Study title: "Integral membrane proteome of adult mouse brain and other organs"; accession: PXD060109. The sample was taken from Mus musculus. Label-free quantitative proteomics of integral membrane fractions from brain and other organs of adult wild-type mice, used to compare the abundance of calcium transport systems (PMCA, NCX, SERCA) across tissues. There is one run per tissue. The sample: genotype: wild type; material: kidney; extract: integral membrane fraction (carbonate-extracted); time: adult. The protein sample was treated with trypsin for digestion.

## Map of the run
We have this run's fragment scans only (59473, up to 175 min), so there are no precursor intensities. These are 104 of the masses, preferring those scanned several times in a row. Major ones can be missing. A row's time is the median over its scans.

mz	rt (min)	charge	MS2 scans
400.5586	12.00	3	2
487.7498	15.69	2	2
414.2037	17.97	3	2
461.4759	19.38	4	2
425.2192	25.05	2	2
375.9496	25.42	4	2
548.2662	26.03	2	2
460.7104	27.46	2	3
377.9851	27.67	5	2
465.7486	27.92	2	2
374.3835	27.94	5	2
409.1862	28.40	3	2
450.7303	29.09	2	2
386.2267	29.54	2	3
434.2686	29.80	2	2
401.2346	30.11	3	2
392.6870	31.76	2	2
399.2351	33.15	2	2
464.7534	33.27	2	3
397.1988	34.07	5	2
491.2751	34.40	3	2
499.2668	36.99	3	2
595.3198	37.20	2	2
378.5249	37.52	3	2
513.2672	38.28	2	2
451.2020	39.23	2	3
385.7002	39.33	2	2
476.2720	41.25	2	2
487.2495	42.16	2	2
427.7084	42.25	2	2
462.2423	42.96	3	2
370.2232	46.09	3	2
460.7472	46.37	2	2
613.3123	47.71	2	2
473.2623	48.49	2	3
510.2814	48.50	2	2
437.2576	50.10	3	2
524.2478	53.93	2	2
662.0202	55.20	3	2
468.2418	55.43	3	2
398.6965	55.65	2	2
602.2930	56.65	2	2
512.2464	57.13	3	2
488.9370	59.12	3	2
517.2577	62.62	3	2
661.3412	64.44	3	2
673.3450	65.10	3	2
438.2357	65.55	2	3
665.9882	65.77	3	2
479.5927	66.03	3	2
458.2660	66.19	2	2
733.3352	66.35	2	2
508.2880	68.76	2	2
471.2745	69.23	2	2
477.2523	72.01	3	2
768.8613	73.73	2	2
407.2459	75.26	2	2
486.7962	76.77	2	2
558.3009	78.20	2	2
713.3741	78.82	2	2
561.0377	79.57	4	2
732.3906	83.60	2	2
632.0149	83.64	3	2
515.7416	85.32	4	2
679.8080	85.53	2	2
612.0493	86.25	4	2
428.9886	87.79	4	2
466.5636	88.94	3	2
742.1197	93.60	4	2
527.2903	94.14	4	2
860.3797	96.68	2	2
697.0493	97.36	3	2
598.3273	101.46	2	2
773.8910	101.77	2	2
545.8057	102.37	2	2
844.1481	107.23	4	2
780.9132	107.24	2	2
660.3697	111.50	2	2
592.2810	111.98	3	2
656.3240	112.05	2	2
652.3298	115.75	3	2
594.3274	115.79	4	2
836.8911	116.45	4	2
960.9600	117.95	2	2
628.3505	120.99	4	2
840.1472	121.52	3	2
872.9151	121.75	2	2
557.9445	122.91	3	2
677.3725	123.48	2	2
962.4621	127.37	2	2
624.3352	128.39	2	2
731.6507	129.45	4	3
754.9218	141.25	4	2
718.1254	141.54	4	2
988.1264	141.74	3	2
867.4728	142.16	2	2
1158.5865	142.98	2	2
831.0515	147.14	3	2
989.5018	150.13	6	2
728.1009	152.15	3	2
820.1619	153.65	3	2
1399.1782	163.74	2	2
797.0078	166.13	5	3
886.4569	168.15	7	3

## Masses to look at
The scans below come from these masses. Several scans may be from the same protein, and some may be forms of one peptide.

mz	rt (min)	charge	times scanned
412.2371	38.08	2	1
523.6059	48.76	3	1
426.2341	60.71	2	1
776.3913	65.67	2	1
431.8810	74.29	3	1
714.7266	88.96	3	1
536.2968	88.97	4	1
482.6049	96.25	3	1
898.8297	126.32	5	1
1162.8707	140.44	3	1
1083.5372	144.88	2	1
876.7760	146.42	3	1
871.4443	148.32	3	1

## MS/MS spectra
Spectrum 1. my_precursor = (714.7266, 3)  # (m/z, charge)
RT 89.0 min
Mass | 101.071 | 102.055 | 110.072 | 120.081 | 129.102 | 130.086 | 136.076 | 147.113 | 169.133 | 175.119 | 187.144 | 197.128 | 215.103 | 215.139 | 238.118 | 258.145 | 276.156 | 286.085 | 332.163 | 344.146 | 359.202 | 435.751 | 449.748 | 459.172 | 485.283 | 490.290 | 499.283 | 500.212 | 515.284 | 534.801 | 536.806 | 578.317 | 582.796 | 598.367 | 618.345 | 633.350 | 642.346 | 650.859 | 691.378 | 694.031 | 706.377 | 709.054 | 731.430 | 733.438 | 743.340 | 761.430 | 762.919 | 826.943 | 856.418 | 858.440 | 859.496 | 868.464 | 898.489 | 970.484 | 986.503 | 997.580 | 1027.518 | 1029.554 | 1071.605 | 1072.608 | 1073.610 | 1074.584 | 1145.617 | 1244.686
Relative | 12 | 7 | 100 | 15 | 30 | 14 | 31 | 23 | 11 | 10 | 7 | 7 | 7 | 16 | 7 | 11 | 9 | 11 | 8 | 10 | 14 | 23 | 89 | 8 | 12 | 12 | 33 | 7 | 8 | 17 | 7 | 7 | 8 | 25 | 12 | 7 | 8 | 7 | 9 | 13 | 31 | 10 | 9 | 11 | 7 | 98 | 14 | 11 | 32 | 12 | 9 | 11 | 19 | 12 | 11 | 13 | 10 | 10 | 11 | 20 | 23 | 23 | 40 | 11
Annotated peaks:
ion	m/z
y1	147.113
y2	276.156
y4	490.290
y5	618.345
y6	731.430
y7	859.496
y9	1074.584
y10	1145.617
y11	1244.686
y12²⁺	691.378
b4	485.283
b5	598.367
b6	761.430
b7	898.489
b7²⁺	449.748
b8²⁺	499.283
b9²⁺	534.801
b10²⁺	578.317
b11²⁺	642.346
b12²⁺	706.377
b13²⁺	762.919
b14²⁺	826.943
y1-H2O	129.102
y1-NH3	130.086
y2-H2O	258.145
b15-H2O²⁺	868.464
a6	733.438
prec-NH3³⁺	709.054
internal TL-CO	187.144
internal TL-H2O	197.128
internal TL	215.139
immonium Q	101.071
immonium E	102.055
immonium H	110.072
immonium Y	136.076
What it could be:
* RQSLIYHVASQQIQTLEK	99%

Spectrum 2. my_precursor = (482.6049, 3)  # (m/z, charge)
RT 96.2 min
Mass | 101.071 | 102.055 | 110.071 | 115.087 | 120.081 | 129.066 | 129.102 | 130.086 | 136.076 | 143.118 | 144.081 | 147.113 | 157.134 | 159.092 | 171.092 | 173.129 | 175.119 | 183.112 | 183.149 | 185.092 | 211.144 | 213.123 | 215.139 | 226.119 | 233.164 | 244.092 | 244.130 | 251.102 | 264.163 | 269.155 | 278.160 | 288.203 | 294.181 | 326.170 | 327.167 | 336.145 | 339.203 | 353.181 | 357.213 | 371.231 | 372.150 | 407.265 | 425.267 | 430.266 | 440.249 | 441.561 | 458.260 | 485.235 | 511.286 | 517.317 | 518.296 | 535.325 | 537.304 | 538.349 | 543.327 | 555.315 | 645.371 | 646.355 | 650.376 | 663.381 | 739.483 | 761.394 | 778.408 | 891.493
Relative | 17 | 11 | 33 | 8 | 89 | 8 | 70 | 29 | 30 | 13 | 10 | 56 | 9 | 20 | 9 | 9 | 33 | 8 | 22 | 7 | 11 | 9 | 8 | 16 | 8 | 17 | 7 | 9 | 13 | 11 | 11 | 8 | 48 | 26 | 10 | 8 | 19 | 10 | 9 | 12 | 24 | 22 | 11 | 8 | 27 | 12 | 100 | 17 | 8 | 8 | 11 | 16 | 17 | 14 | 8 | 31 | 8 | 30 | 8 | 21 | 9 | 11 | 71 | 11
Annotated peaks:
ion	m/z
y1	147.113
y2	294.181
y3	407.265
y4	535.325
y5	663.381
y6	778.408
y7	891.493
b2	244.130
b3	357.213
b4	458.260
b5	555.315
b5²⁺	278.160
y1-H2O	129.102
y1-NH3	130.086
y4-H2O	517.317
y4-NH3	518.296
y5-NH3	646.355
b2-H2O	226.119
b3-H2O	339.203
b4-H2O	440.249
b5-H2O	537.304
b5-H2O²⁺	269.155
a4	430.266
internal PL-CO	183.149
internal PL	211.144
internal LT	215.139
internal DQ	244.092
internal PLD	326.170
internal DQQ	372.150
internal LDQQ	485.235
immonium Q	101.071
immonium F	120.081
What it could be:
* N[Deamidated]KLTPLDQQLFK	99%

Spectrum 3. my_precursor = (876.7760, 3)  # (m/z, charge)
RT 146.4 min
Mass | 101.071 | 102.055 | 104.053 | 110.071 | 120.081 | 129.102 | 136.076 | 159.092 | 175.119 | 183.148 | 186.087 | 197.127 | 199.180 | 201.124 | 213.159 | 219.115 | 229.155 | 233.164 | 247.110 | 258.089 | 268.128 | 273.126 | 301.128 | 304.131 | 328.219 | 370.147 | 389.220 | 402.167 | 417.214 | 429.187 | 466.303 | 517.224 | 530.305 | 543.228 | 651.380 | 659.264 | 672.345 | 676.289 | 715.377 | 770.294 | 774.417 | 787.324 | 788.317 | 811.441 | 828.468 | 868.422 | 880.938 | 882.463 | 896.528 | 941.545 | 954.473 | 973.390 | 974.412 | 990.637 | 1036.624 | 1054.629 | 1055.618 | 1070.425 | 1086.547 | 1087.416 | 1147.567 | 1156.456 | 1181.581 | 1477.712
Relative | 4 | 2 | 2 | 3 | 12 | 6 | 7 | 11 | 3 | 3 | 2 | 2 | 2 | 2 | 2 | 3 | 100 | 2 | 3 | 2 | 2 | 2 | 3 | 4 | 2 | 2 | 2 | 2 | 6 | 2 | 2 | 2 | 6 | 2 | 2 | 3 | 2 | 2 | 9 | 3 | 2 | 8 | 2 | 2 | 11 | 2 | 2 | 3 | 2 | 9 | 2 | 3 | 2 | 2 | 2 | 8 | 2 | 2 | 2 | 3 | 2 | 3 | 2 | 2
Annotated peaks:
ion	m/z
y2	229.155
y3	328.219
b2	247.110
b3	304.131
b4	417.214
b7	715.377
b8	828.468
b9	941.545
b10	1054.629
b5-CH4SO	466.303
b7-CH4SO	651.380
b8-NH3	811.441
b10-CH4SO	990.637
b10-H2O	1036.624
a2	219.115
a4	389.220
internal GQ	186.087
internal VP	197.127
internal PC[Carbamidomethyl]	258.089
internal WN	301.128
internal WNQ	429.187
internal NQWN	543.228
immonium Q	101.071
immonium M	104.053
immonium W	159.092
What it could be:
* M[Oxidation]VGLLGQILLPC[Carbamidomethyl]TWNQWNC[Carbamidomethyl]VPL	90%

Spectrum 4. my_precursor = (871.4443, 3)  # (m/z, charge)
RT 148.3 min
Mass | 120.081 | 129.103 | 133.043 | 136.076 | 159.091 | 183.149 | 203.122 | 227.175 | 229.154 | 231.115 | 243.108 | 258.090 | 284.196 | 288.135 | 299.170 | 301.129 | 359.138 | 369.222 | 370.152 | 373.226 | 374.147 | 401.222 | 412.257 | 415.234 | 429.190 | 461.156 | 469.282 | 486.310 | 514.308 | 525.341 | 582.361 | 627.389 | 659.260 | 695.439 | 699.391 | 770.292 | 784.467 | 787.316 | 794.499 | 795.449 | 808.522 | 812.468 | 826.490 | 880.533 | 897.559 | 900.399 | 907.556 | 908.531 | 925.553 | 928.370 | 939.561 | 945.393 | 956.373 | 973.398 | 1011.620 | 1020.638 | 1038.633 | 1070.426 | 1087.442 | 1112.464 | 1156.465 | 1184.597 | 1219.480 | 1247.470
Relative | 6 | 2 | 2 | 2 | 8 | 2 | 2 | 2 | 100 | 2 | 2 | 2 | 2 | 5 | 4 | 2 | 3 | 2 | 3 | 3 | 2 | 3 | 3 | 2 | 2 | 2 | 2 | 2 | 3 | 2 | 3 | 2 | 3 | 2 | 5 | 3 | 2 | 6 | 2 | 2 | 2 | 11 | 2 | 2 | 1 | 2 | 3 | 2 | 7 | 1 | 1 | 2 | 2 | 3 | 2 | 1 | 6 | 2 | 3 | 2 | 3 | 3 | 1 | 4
Compared with scan 3, this peptide measures about 16.00 Da lighter. Shared peaks include scan 3's y2. Moved by the same mass: that scan's b2 to 231.115, b3 to 288.135, b4 to 401.222, b7 to 699.391, b8 to 812.468.
Annotated peaks:
ion	m/z
y2	229.154
b2	231.115
b3	288.135
b4	401.222
b5	514.308
b7	699.391
b8	812.468
b9	925.553
b10	1038.633
b8-NH3	795.449
b9-H2O	907.556
b9-NH3	908.531
b10-H2O	1020.638
a2	203.122
a4	373.226
a5	486.310
a9	897.559
internal LL	227.175
internal NQ	243.108
internal PC[Carbamidomethyl]	258.090
internal GLL	284.196
internal LGQ	299.170
internal WN	301.129
internal PC[Carbamidomethyl]T	359.138
internal NC[Carbamidomethyl]V	374.147
internal LLGQ	412.257
internal WNQ	429.190
internal PC[Carbamidomethyl]TWN	659.260
internal PC[Carbamidomethyl]TWNQ	787.316
immonium C(cam)	133.043
immonium W	159.091
What it could be:
* MVGLLGQILLPC[Carbamidomethyl]TWNQWNC[Carbamidomethyl]VPL	90%

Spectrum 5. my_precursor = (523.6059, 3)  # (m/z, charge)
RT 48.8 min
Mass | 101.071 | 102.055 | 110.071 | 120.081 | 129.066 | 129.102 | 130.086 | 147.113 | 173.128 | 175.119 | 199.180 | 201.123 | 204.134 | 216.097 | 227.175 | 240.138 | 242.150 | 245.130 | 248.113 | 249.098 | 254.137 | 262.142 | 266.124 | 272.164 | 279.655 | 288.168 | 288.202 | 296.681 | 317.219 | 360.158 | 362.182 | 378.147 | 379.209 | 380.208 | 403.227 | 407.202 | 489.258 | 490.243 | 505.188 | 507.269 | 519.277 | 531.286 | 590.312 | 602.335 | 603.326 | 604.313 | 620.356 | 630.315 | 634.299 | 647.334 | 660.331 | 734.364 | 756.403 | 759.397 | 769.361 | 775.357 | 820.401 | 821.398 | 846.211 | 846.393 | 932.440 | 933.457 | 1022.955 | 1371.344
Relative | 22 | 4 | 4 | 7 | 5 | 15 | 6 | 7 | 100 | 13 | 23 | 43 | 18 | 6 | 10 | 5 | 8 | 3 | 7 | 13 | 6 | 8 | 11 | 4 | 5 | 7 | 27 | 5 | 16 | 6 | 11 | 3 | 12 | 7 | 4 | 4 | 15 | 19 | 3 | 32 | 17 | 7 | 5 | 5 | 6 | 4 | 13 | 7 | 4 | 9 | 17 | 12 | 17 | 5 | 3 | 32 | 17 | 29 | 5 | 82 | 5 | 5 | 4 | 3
Annotated peaks:
ion	m/z
y1	147.113
y2	204.134
y3	317.219
y5	519.277
y6	647.334
y7	734.364
y8	821.398
b2	266.124
b3	379.209
b4	507.269
b4²⁺	254.137
b5	620.356
y1-H2O	129.102
y1-NH3	130.086
y6-NH3	630.315
b2-H2O	248.113
b2-NH3	249.098
b3-NH3	362.182
b4-H2O	489.258
b4-NH3	490.243
b4-H2O²⁺	245.130
b5-H2O	602.335
b5-NH3	603.326
a1	101.071
immonium H	110.071
What it could be:
* QHLQIQSSQSDLGK	99%

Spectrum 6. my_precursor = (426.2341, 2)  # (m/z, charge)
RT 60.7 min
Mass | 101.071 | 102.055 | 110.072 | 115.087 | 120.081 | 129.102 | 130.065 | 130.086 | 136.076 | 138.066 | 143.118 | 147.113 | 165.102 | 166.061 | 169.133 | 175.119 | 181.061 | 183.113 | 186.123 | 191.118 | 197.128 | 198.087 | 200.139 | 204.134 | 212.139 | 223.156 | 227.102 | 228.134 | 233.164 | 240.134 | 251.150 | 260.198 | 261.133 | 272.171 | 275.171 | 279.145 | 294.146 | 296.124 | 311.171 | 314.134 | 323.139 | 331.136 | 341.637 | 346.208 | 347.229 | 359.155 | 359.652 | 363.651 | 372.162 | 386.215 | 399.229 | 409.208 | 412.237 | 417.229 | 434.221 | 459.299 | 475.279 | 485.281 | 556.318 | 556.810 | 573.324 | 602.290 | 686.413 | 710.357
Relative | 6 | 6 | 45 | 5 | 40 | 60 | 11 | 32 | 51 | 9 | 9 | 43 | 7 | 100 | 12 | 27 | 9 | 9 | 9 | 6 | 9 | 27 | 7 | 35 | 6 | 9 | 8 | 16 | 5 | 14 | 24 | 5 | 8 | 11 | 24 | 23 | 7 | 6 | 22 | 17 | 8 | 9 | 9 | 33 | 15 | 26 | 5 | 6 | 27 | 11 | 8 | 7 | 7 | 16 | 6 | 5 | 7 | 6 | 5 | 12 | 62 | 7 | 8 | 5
Annotated peaks:
ion	m/z
y1	147.113
y2	260.198
y3	347.229
y5	573.324
y6	686.413
b1	166.061
b2	279.145
y1-H2O	129.102
y1-NH3	130.086
b2-H2O	261.133
a1	138.066
a2	251.150
prec-H2O²⁺	417.229
internal PES-H2O	296.124
internal PES	314.134
immonium E	102.055
immonium H	110.072
What it could be:
* [Formyl]-HLPESLK	90%

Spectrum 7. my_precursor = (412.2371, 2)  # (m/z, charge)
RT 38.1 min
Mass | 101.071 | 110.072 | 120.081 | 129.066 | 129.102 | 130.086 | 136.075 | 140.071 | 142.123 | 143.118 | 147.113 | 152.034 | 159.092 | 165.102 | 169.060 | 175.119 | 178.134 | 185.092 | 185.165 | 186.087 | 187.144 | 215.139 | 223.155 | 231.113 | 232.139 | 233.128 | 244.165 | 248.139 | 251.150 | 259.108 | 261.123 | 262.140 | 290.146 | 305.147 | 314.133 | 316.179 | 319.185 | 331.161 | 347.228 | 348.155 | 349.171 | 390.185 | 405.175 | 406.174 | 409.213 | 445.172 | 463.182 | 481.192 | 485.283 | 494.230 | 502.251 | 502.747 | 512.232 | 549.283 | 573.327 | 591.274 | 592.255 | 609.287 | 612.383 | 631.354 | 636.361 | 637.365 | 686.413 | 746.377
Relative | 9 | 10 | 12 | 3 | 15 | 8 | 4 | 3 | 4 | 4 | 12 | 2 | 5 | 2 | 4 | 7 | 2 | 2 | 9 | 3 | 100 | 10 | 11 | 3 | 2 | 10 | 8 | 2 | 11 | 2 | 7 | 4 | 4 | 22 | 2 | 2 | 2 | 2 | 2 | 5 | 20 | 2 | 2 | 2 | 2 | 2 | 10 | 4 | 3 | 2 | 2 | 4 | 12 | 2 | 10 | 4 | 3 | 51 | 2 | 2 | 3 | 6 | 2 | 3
Against scan 6, this peptide measures about 27.99 Da lighter. The peaks in common include that scan's y1, y3, y5 and y6. Shifted by that mass: that scan's b2 to 251.150.
Annotated peaks:
ion	m/z
y1	147.113
y3	347.228
y5	573.327
y6	686.413
b2	251.150
y1-H2O	129.102
y1-NH3	130.086
a2	223.155
immonium H	110.072
What it could be:
* HLPESLK	90%

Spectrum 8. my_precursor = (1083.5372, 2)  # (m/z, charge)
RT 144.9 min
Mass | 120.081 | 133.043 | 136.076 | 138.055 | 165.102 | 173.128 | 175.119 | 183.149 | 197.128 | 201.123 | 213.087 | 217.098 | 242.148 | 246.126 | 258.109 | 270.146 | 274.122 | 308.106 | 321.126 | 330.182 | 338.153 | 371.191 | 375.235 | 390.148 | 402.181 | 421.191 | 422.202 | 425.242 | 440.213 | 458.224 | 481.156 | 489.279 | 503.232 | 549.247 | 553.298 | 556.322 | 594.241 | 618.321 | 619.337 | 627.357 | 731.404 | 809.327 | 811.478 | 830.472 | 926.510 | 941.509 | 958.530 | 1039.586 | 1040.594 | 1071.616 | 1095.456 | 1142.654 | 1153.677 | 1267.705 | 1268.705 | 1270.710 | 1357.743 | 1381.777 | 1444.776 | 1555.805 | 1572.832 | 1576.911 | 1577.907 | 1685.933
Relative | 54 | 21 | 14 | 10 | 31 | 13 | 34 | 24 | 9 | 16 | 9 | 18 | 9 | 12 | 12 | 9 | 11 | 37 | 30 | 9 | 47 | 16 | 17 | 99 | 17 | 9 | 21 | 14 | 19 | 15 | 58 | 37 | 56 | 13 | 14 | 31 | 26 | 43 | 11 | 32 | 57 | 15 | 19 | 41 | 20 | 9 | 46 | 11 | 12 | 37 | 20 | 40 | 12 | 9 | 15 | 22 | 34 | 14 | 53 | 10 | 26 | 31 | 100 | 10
Annotated peaks:
ion	m/z
y1	175.119
y3	375.235
y4	489.279
y5	618.321
y6	731.404
y7	830.472
y8	958.530
y9	1071.616
y10	1142.654
y11	1270.710
y12	1357.743
y13	1444.776
y14	1572.832
b2	321.126
b3	481.156
b4	594.241
b6	809.327
b9	1095.456
y8-NH3	941.509
y14-NH3	1555.805
internal LQ	242.148
internal C[Carbamidomethyl]L-CO	246.126
internal C[Carbamidomethyl]L	274.122
internal FC[Carbamidomethyl]	308.106
internal C[Carbamidomethyl]LQ	402.181
internal FC[Carbamidomethyl]L	421.191
internal FC[Carbamidomethyl]LQ	549.247
immonium F	120.081
immonium C(cam)	133.043
What it could be:
* [Acetyl]-MFC[Carbamidomethyl]LQSSQALQVLENSLR	99%
Probable second peptide in the scan: SISTSLPVLDLIDAIAPNAVR (2+, m/z 1083.11): b2 201.123, y5 556.322, y6 627.357, y8 811.478, y9 926.510, y10 1039.586, y12 1267.705, y15 1576.911

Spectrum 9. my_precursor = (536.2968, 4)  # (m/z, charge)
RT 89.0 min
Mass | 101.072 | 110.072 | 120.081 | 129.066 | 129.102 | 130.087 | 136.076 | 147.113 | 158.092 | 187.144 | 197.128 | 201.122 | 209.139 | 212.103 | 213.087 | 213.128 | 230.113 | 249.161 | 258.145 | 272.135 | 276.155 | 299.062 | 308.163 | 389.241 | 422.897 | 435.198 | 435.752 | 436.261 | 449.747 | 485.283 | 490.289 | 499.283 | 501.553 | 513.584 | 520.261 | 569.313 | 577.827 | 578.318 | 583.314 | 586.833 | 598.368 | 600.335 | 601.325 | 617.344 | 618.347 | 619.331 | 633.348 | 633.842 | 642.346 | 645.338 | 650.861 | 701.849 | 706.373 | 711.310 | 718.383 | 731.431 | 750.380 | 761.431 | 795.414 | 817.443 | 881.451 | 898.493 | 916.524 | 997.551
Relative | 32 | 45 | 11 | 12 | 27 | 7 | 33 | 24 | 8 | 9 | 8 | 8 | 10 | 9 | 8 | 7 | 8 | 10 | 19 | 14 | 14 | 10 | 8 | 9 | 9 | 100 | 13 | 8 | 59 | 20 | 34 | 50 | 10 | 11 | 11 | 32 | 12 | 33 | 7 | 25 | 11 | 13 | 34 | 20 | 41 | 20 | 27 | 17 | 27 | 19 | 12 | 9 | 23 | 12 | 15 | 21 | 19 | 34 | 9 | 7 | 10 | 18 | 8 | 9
Same neutral mass as scan 1, at another charge and at about the same time. The peaks in common include that scan's b10²⁺, b11²⁺, b12²⁺, y1, y2, y4, y5 and y6.
Annotated peaks:
ion	m/z
y1	147.113
y2	276.155
y3	389.241
y4	490.289
y5	618.347
y6	731.431
b4	485.283
b5	598.368
b6	761.431
b7	898.493
b7²⁺	449.747
b8	997.551
b8²⁺	499.283
b10²⁺	578.318
b11²⁺	642.346
b12²⁺	706.373
y1-H2O	129.102
y1-NH3	130.087
y2-H2O	258.145
y5-H2O	600.335
y5-NH3	601.325
b10-H2O²⁺	569.313
b11-H2O²⁺	633.348
internal SL	201.122
internal QT-H2O	212.103
internal QT	230.113
immonium Q	101.072
immonium H	110.072
immonium Y	136.076
What it could be:
* RQSLIYHVASQQIQTLEK	99%

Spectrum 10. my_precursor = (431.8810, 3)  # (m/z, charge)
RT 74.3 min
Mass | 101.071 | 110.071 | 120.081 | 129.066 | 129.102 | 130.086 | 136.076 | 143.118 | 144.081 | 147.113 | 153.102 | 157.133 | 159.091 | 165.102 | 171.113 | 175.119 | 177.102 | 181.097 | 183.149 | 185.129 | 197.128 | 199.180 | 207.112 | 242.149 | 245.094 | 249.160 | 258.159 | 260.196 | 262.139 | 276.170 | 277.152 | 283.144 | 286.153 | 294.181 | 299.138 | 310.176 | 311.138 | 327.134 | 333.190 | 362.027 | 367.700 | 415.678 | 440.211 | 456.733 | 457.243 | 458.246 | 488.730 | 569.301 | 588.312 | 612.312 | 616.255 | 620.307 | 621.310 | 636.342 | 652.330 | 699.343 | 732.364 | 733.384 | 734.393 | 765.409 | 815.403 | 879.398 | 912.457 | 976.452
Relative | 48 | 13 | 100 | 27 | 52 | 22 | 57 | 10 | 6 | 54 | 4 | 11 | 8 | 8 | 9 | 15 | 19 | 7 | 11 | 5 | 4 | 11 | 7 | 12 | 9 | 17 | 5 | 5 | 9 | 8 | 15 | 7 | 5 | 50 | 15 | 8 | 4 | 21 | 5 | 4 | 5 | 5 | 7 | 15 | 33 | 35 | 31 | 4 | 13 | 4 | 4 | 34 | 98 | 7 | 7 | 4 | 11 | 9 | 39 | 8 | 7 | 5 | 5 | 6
Annotated peaks:
ion	m/z
y1	147.113
y2	262.139
y5	569.301
y6	732.364
y7	879.398
y8	976.452
y8²⁺	488.730
b2	171.113
y1-H2O	129.102
y1-NH3	130.086
y7-CH4SO	815.403
y8-CH4SO	912.457
y8-CH4SO²⁺	456.733
b2-H2O	153.102
a2	143.118
internal PM[Oxidation]YAH	616.255
immonium H	110.071
immonium F	120.081
immonium Y	136.076
What it could be:
* LGFPM[Oxidation]YAHVDK	99%

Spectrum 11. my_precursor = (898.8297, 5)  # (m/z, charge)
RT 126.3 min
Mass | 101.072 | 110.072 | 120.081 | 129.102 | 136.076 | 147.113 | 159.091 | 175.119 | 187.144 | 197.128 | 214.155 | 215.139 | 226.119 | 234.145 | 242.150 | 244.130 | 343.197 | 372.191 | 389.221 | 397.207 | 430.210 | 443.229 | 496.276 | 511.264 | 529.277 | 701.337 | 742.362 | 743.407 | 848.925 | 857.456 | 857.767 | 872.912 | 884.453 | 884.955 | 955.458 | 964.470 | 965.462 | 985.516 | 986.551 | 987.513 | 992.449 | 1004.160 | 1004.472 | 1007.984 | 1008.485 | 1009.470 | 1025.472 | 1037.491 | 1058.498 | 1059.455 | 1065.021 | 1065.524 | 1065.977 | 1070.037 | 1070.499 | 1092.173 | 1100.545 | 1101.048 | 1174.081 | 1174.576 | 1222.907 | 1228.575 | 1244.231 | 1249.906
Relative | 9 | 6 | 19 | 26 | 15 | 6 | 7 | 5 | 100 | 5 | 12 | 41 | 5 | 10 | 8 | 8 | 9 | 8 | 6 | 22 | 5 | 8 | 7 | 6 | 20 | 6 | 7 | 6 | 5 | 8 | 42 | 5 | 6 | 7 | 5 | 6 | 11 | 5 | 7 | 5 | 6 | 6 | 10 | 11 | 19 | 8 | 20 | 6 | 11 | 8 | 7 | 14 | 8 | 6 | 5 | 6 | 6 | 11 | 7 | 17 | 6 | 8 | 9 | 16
Annotated peaks:
ion	m/z
y1	147.113
y2	234.145
y3	397.207
y4	496.276
y8	987.513
y11²⁺	701.337
y14²⁺	872.912
y24³⁺	992.449
y25³⁺	1025.472
y26³⁺	1058.498
y27³⁺	1092.173
y31³⁺	1249.906
b2	215.139
b6	743.407
y1-H2O	129.102
b2-H2O	197.128
a2	187.144
internal PQ	226.119
internal DK	244.130
internal VDK	343.197
internal DKW	430.210
internal RPQE	511.264
internal VDKW	529.277
immonium Q	101.072
immonium H	110.072
immonium F	120.081
immonium Y	136.076
immonium W	159.091
What it could be:
* TLVDKWPDFNTVVIRPQEEDM[Oxidation]TDDLDHYNNTYLVYSK	90%

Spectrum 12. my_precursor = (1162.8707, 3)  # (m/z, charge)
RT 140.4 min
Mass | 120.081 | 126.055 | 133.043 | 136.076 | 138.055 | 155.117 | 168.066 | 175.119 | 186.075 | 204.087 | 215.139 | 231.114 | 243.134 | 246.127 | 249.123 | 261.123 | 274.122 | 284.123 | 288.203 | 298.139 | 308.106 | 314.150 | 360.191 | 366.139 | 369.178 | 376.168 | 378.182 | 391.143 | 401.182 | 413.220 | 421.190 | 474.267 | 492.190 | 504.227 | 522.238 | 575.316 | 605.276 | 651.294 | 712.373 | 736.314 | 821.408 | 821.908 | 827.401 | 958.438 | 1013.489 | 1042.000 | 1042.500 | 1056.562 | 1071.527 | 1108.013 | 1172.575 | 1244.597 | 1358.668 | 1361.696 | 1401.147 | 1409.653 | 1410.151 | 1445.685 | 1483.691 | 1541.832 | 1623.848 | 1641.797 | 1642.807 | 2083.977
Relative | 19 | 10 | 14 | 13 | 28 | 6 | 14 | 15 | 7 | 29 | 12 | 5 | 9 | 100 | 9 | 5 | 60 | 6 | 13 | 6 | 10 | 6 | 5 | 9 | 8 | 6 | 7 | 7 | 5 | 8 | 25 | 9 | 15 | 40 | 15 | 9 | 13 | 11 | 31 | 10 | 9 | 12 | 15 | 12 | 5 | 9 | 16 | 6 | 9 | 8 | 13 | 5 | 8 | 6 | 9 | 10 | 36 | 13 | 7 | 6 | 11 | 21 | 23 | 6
Annotated peaks:
ion	m/z
y1	175.119
y2	288.203
y4	474.267
y5	575.316
y6	712.373
y7	827.401
y8	958.438
y9	1071.527
y10	1172.575
y12	1445.685
y14	1641.797
y14²⁺	821.408
y18²⁺	1013.489
y19²⁺	1042.000
y25²⁺	1409.653
b2	274.122
b3	421.190
b4	522.238
y25-NH3²⁺	1401.147
b4-H2O	504.227
b5-H2O	651.294
a1	133.043
a2	246.127
internal TL	215.139
internal FT-H2O	231.114
internal EL	243.134
internal FT	249.123
internal GPE	284.123
internal FC[Carbamidomethyl]	308.106
internal PSFC[Carbamidomethyl]	492.190
internal PSFC[Carbamidomethyl]I	605.276
internal PSFC[Carbamidomethyl]IM	736.314
immonium F	120.081
y14²⁺ M+1	821.908
y19²⁺ M+1	1042.500
y14 M+1	1642.807
What it could be:
* C[Carbamidomethyl]IFTFPSFC[Carbamidomethyl]IMGPEGTPVSWTLMDHTGELR	99%

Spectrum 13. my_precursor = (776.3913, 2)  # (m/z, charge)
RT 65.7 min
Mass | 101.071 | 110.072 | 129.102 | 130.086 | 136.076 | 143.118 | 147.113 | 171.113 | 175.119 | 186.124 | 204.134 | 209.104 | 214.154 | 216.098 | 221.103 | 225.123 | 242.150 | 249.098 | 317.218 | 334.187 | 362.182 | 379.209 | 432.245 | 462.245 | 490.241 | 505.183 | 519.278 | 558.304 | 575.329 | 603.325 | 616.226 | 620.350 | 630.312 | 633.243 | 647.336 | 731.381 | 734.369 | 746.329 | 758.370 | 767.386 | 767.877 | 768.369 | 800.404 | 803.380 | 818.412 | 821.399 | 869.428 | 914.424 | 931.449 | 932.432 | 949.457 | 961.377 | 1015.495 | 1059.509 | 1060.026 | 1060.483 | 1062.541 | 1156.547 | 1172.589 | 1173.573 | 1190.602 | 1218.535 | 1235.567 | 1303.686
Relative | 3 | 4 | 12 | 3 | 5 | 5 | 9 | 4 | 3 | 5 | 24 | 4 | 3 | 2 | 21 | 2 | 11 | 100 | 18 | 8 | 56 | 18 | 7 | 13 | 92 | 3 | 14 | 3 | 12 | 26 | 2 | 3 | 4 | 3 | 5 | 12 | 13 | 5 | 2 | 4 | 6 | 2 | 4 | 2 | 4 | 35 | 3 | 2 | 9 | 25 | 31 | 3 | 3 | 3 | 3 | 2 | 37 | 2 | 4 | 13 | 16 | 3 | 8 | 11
Relative to scan 5, this peptide measures about 17.03 Da lighter. Recurring here: scan 5's y1, y2, y3, y5, y6, y7 and y8. Shifted by that mass: scan 5's b2 to 249.098, b3 to 362.182, b4 to 490.241, b5 to 603.325.
Annotated peaks:
ion	m/z
y1	147.113
y2	204.134
y3	317.218
y4	432.245
y5	519.278
y6	647.336
y7	734.369
y8	821.399
y9	949.457
y10	1062.541
y11	1190.602
y12	1303.686
b2	249.098
b3	362.182
b4	490.241
b5	603.325
b6	731.381
b7	818.412
b11	1235.567
y1-H2O	129.102
y1-NH3	130.086
y2-H2O	186.124
y6-NH3	630.312
y9-H2O	931.449
y9-NH3	932.432
y11-H2O	1172.589
y11-NH3	1173.573
b7-H2O	800.404
b9-H2O	1015.495
b11-NH3	1218.535
a2	221.103
a3	334.187
a4	462.245
a5	575.329
prec-H2O²⁺	767.386
prec-NH3²⁺	767.877
internal LG-CO	143.118
internal LG	171.113
internal LQ-CO	214.154
internal QS	216.098
internal LQ	242.150
internal HLQ	379.209
immonium Q	101.071
immonium H	110.072
What it could be:
* [Gln->pyro-Glu]-QHLQIQSSQSDLGK	99%

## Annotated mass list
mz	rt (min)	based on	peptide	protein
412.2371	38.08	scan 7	HLPESLK	Keg1
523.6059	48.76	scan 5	QHLQIQSSQSDLGK	Keg1
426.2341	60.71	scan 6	[Formyl]-HLPESLK	Keg1
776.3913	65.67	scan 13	[Gln->pyro-Glu]-QHLQIQSSQSDLGK	Keg1
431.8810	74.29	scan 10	LGFPM[Oxidation]YAHVDK	Keg1
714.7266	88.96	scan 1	RQSLIYHVASQQIQTLEK	Keg1
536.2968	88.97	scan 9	RQSLIYHVASQQIQTLEK	Keg1
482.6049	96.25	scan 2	N[Deamidated]KLTPLDQQLFK	Keg1
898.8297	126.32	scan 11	TLVDKWPDFNTVVIRPQEEDM[Oxidation]TDDLDHYNNTYLVYSK	Keg1
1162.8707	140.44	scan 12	C[Carbamidomethyl]IFTFPSFC[Carbamidomethyl]IMGPEGTPVSWTLMDHTGELR	Keg1
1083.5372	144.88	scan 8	[Acetyl]-MFC[Carbamidomethyl]LQSSQALQVLENSLR	Keg1
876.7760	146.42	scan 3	M[Oxidation]VGLLGQILLPC[Carbamidomethyl]TWNQWNC[Carbamidomethyl]VPL	Keg1
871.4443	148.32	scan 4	MVGLLGQILLPC[Carbamidomethyl]TWNQWNC[Carbamidomethyl]VPL	Keg1

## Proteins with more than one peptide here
- Scans 1, 2, 3, 4, 5, 6, 7, 8, 9, 10, 11, 12 and 13: 9 peptides of Glycine N-acyltransferase-like protein Keg1 (Keg1, Q9DCY0). These scans cover residues 1-18, 20-26, 44-80, 99-112, 157-168, 199-228, 238-266 and 274-295 of its 295 residues.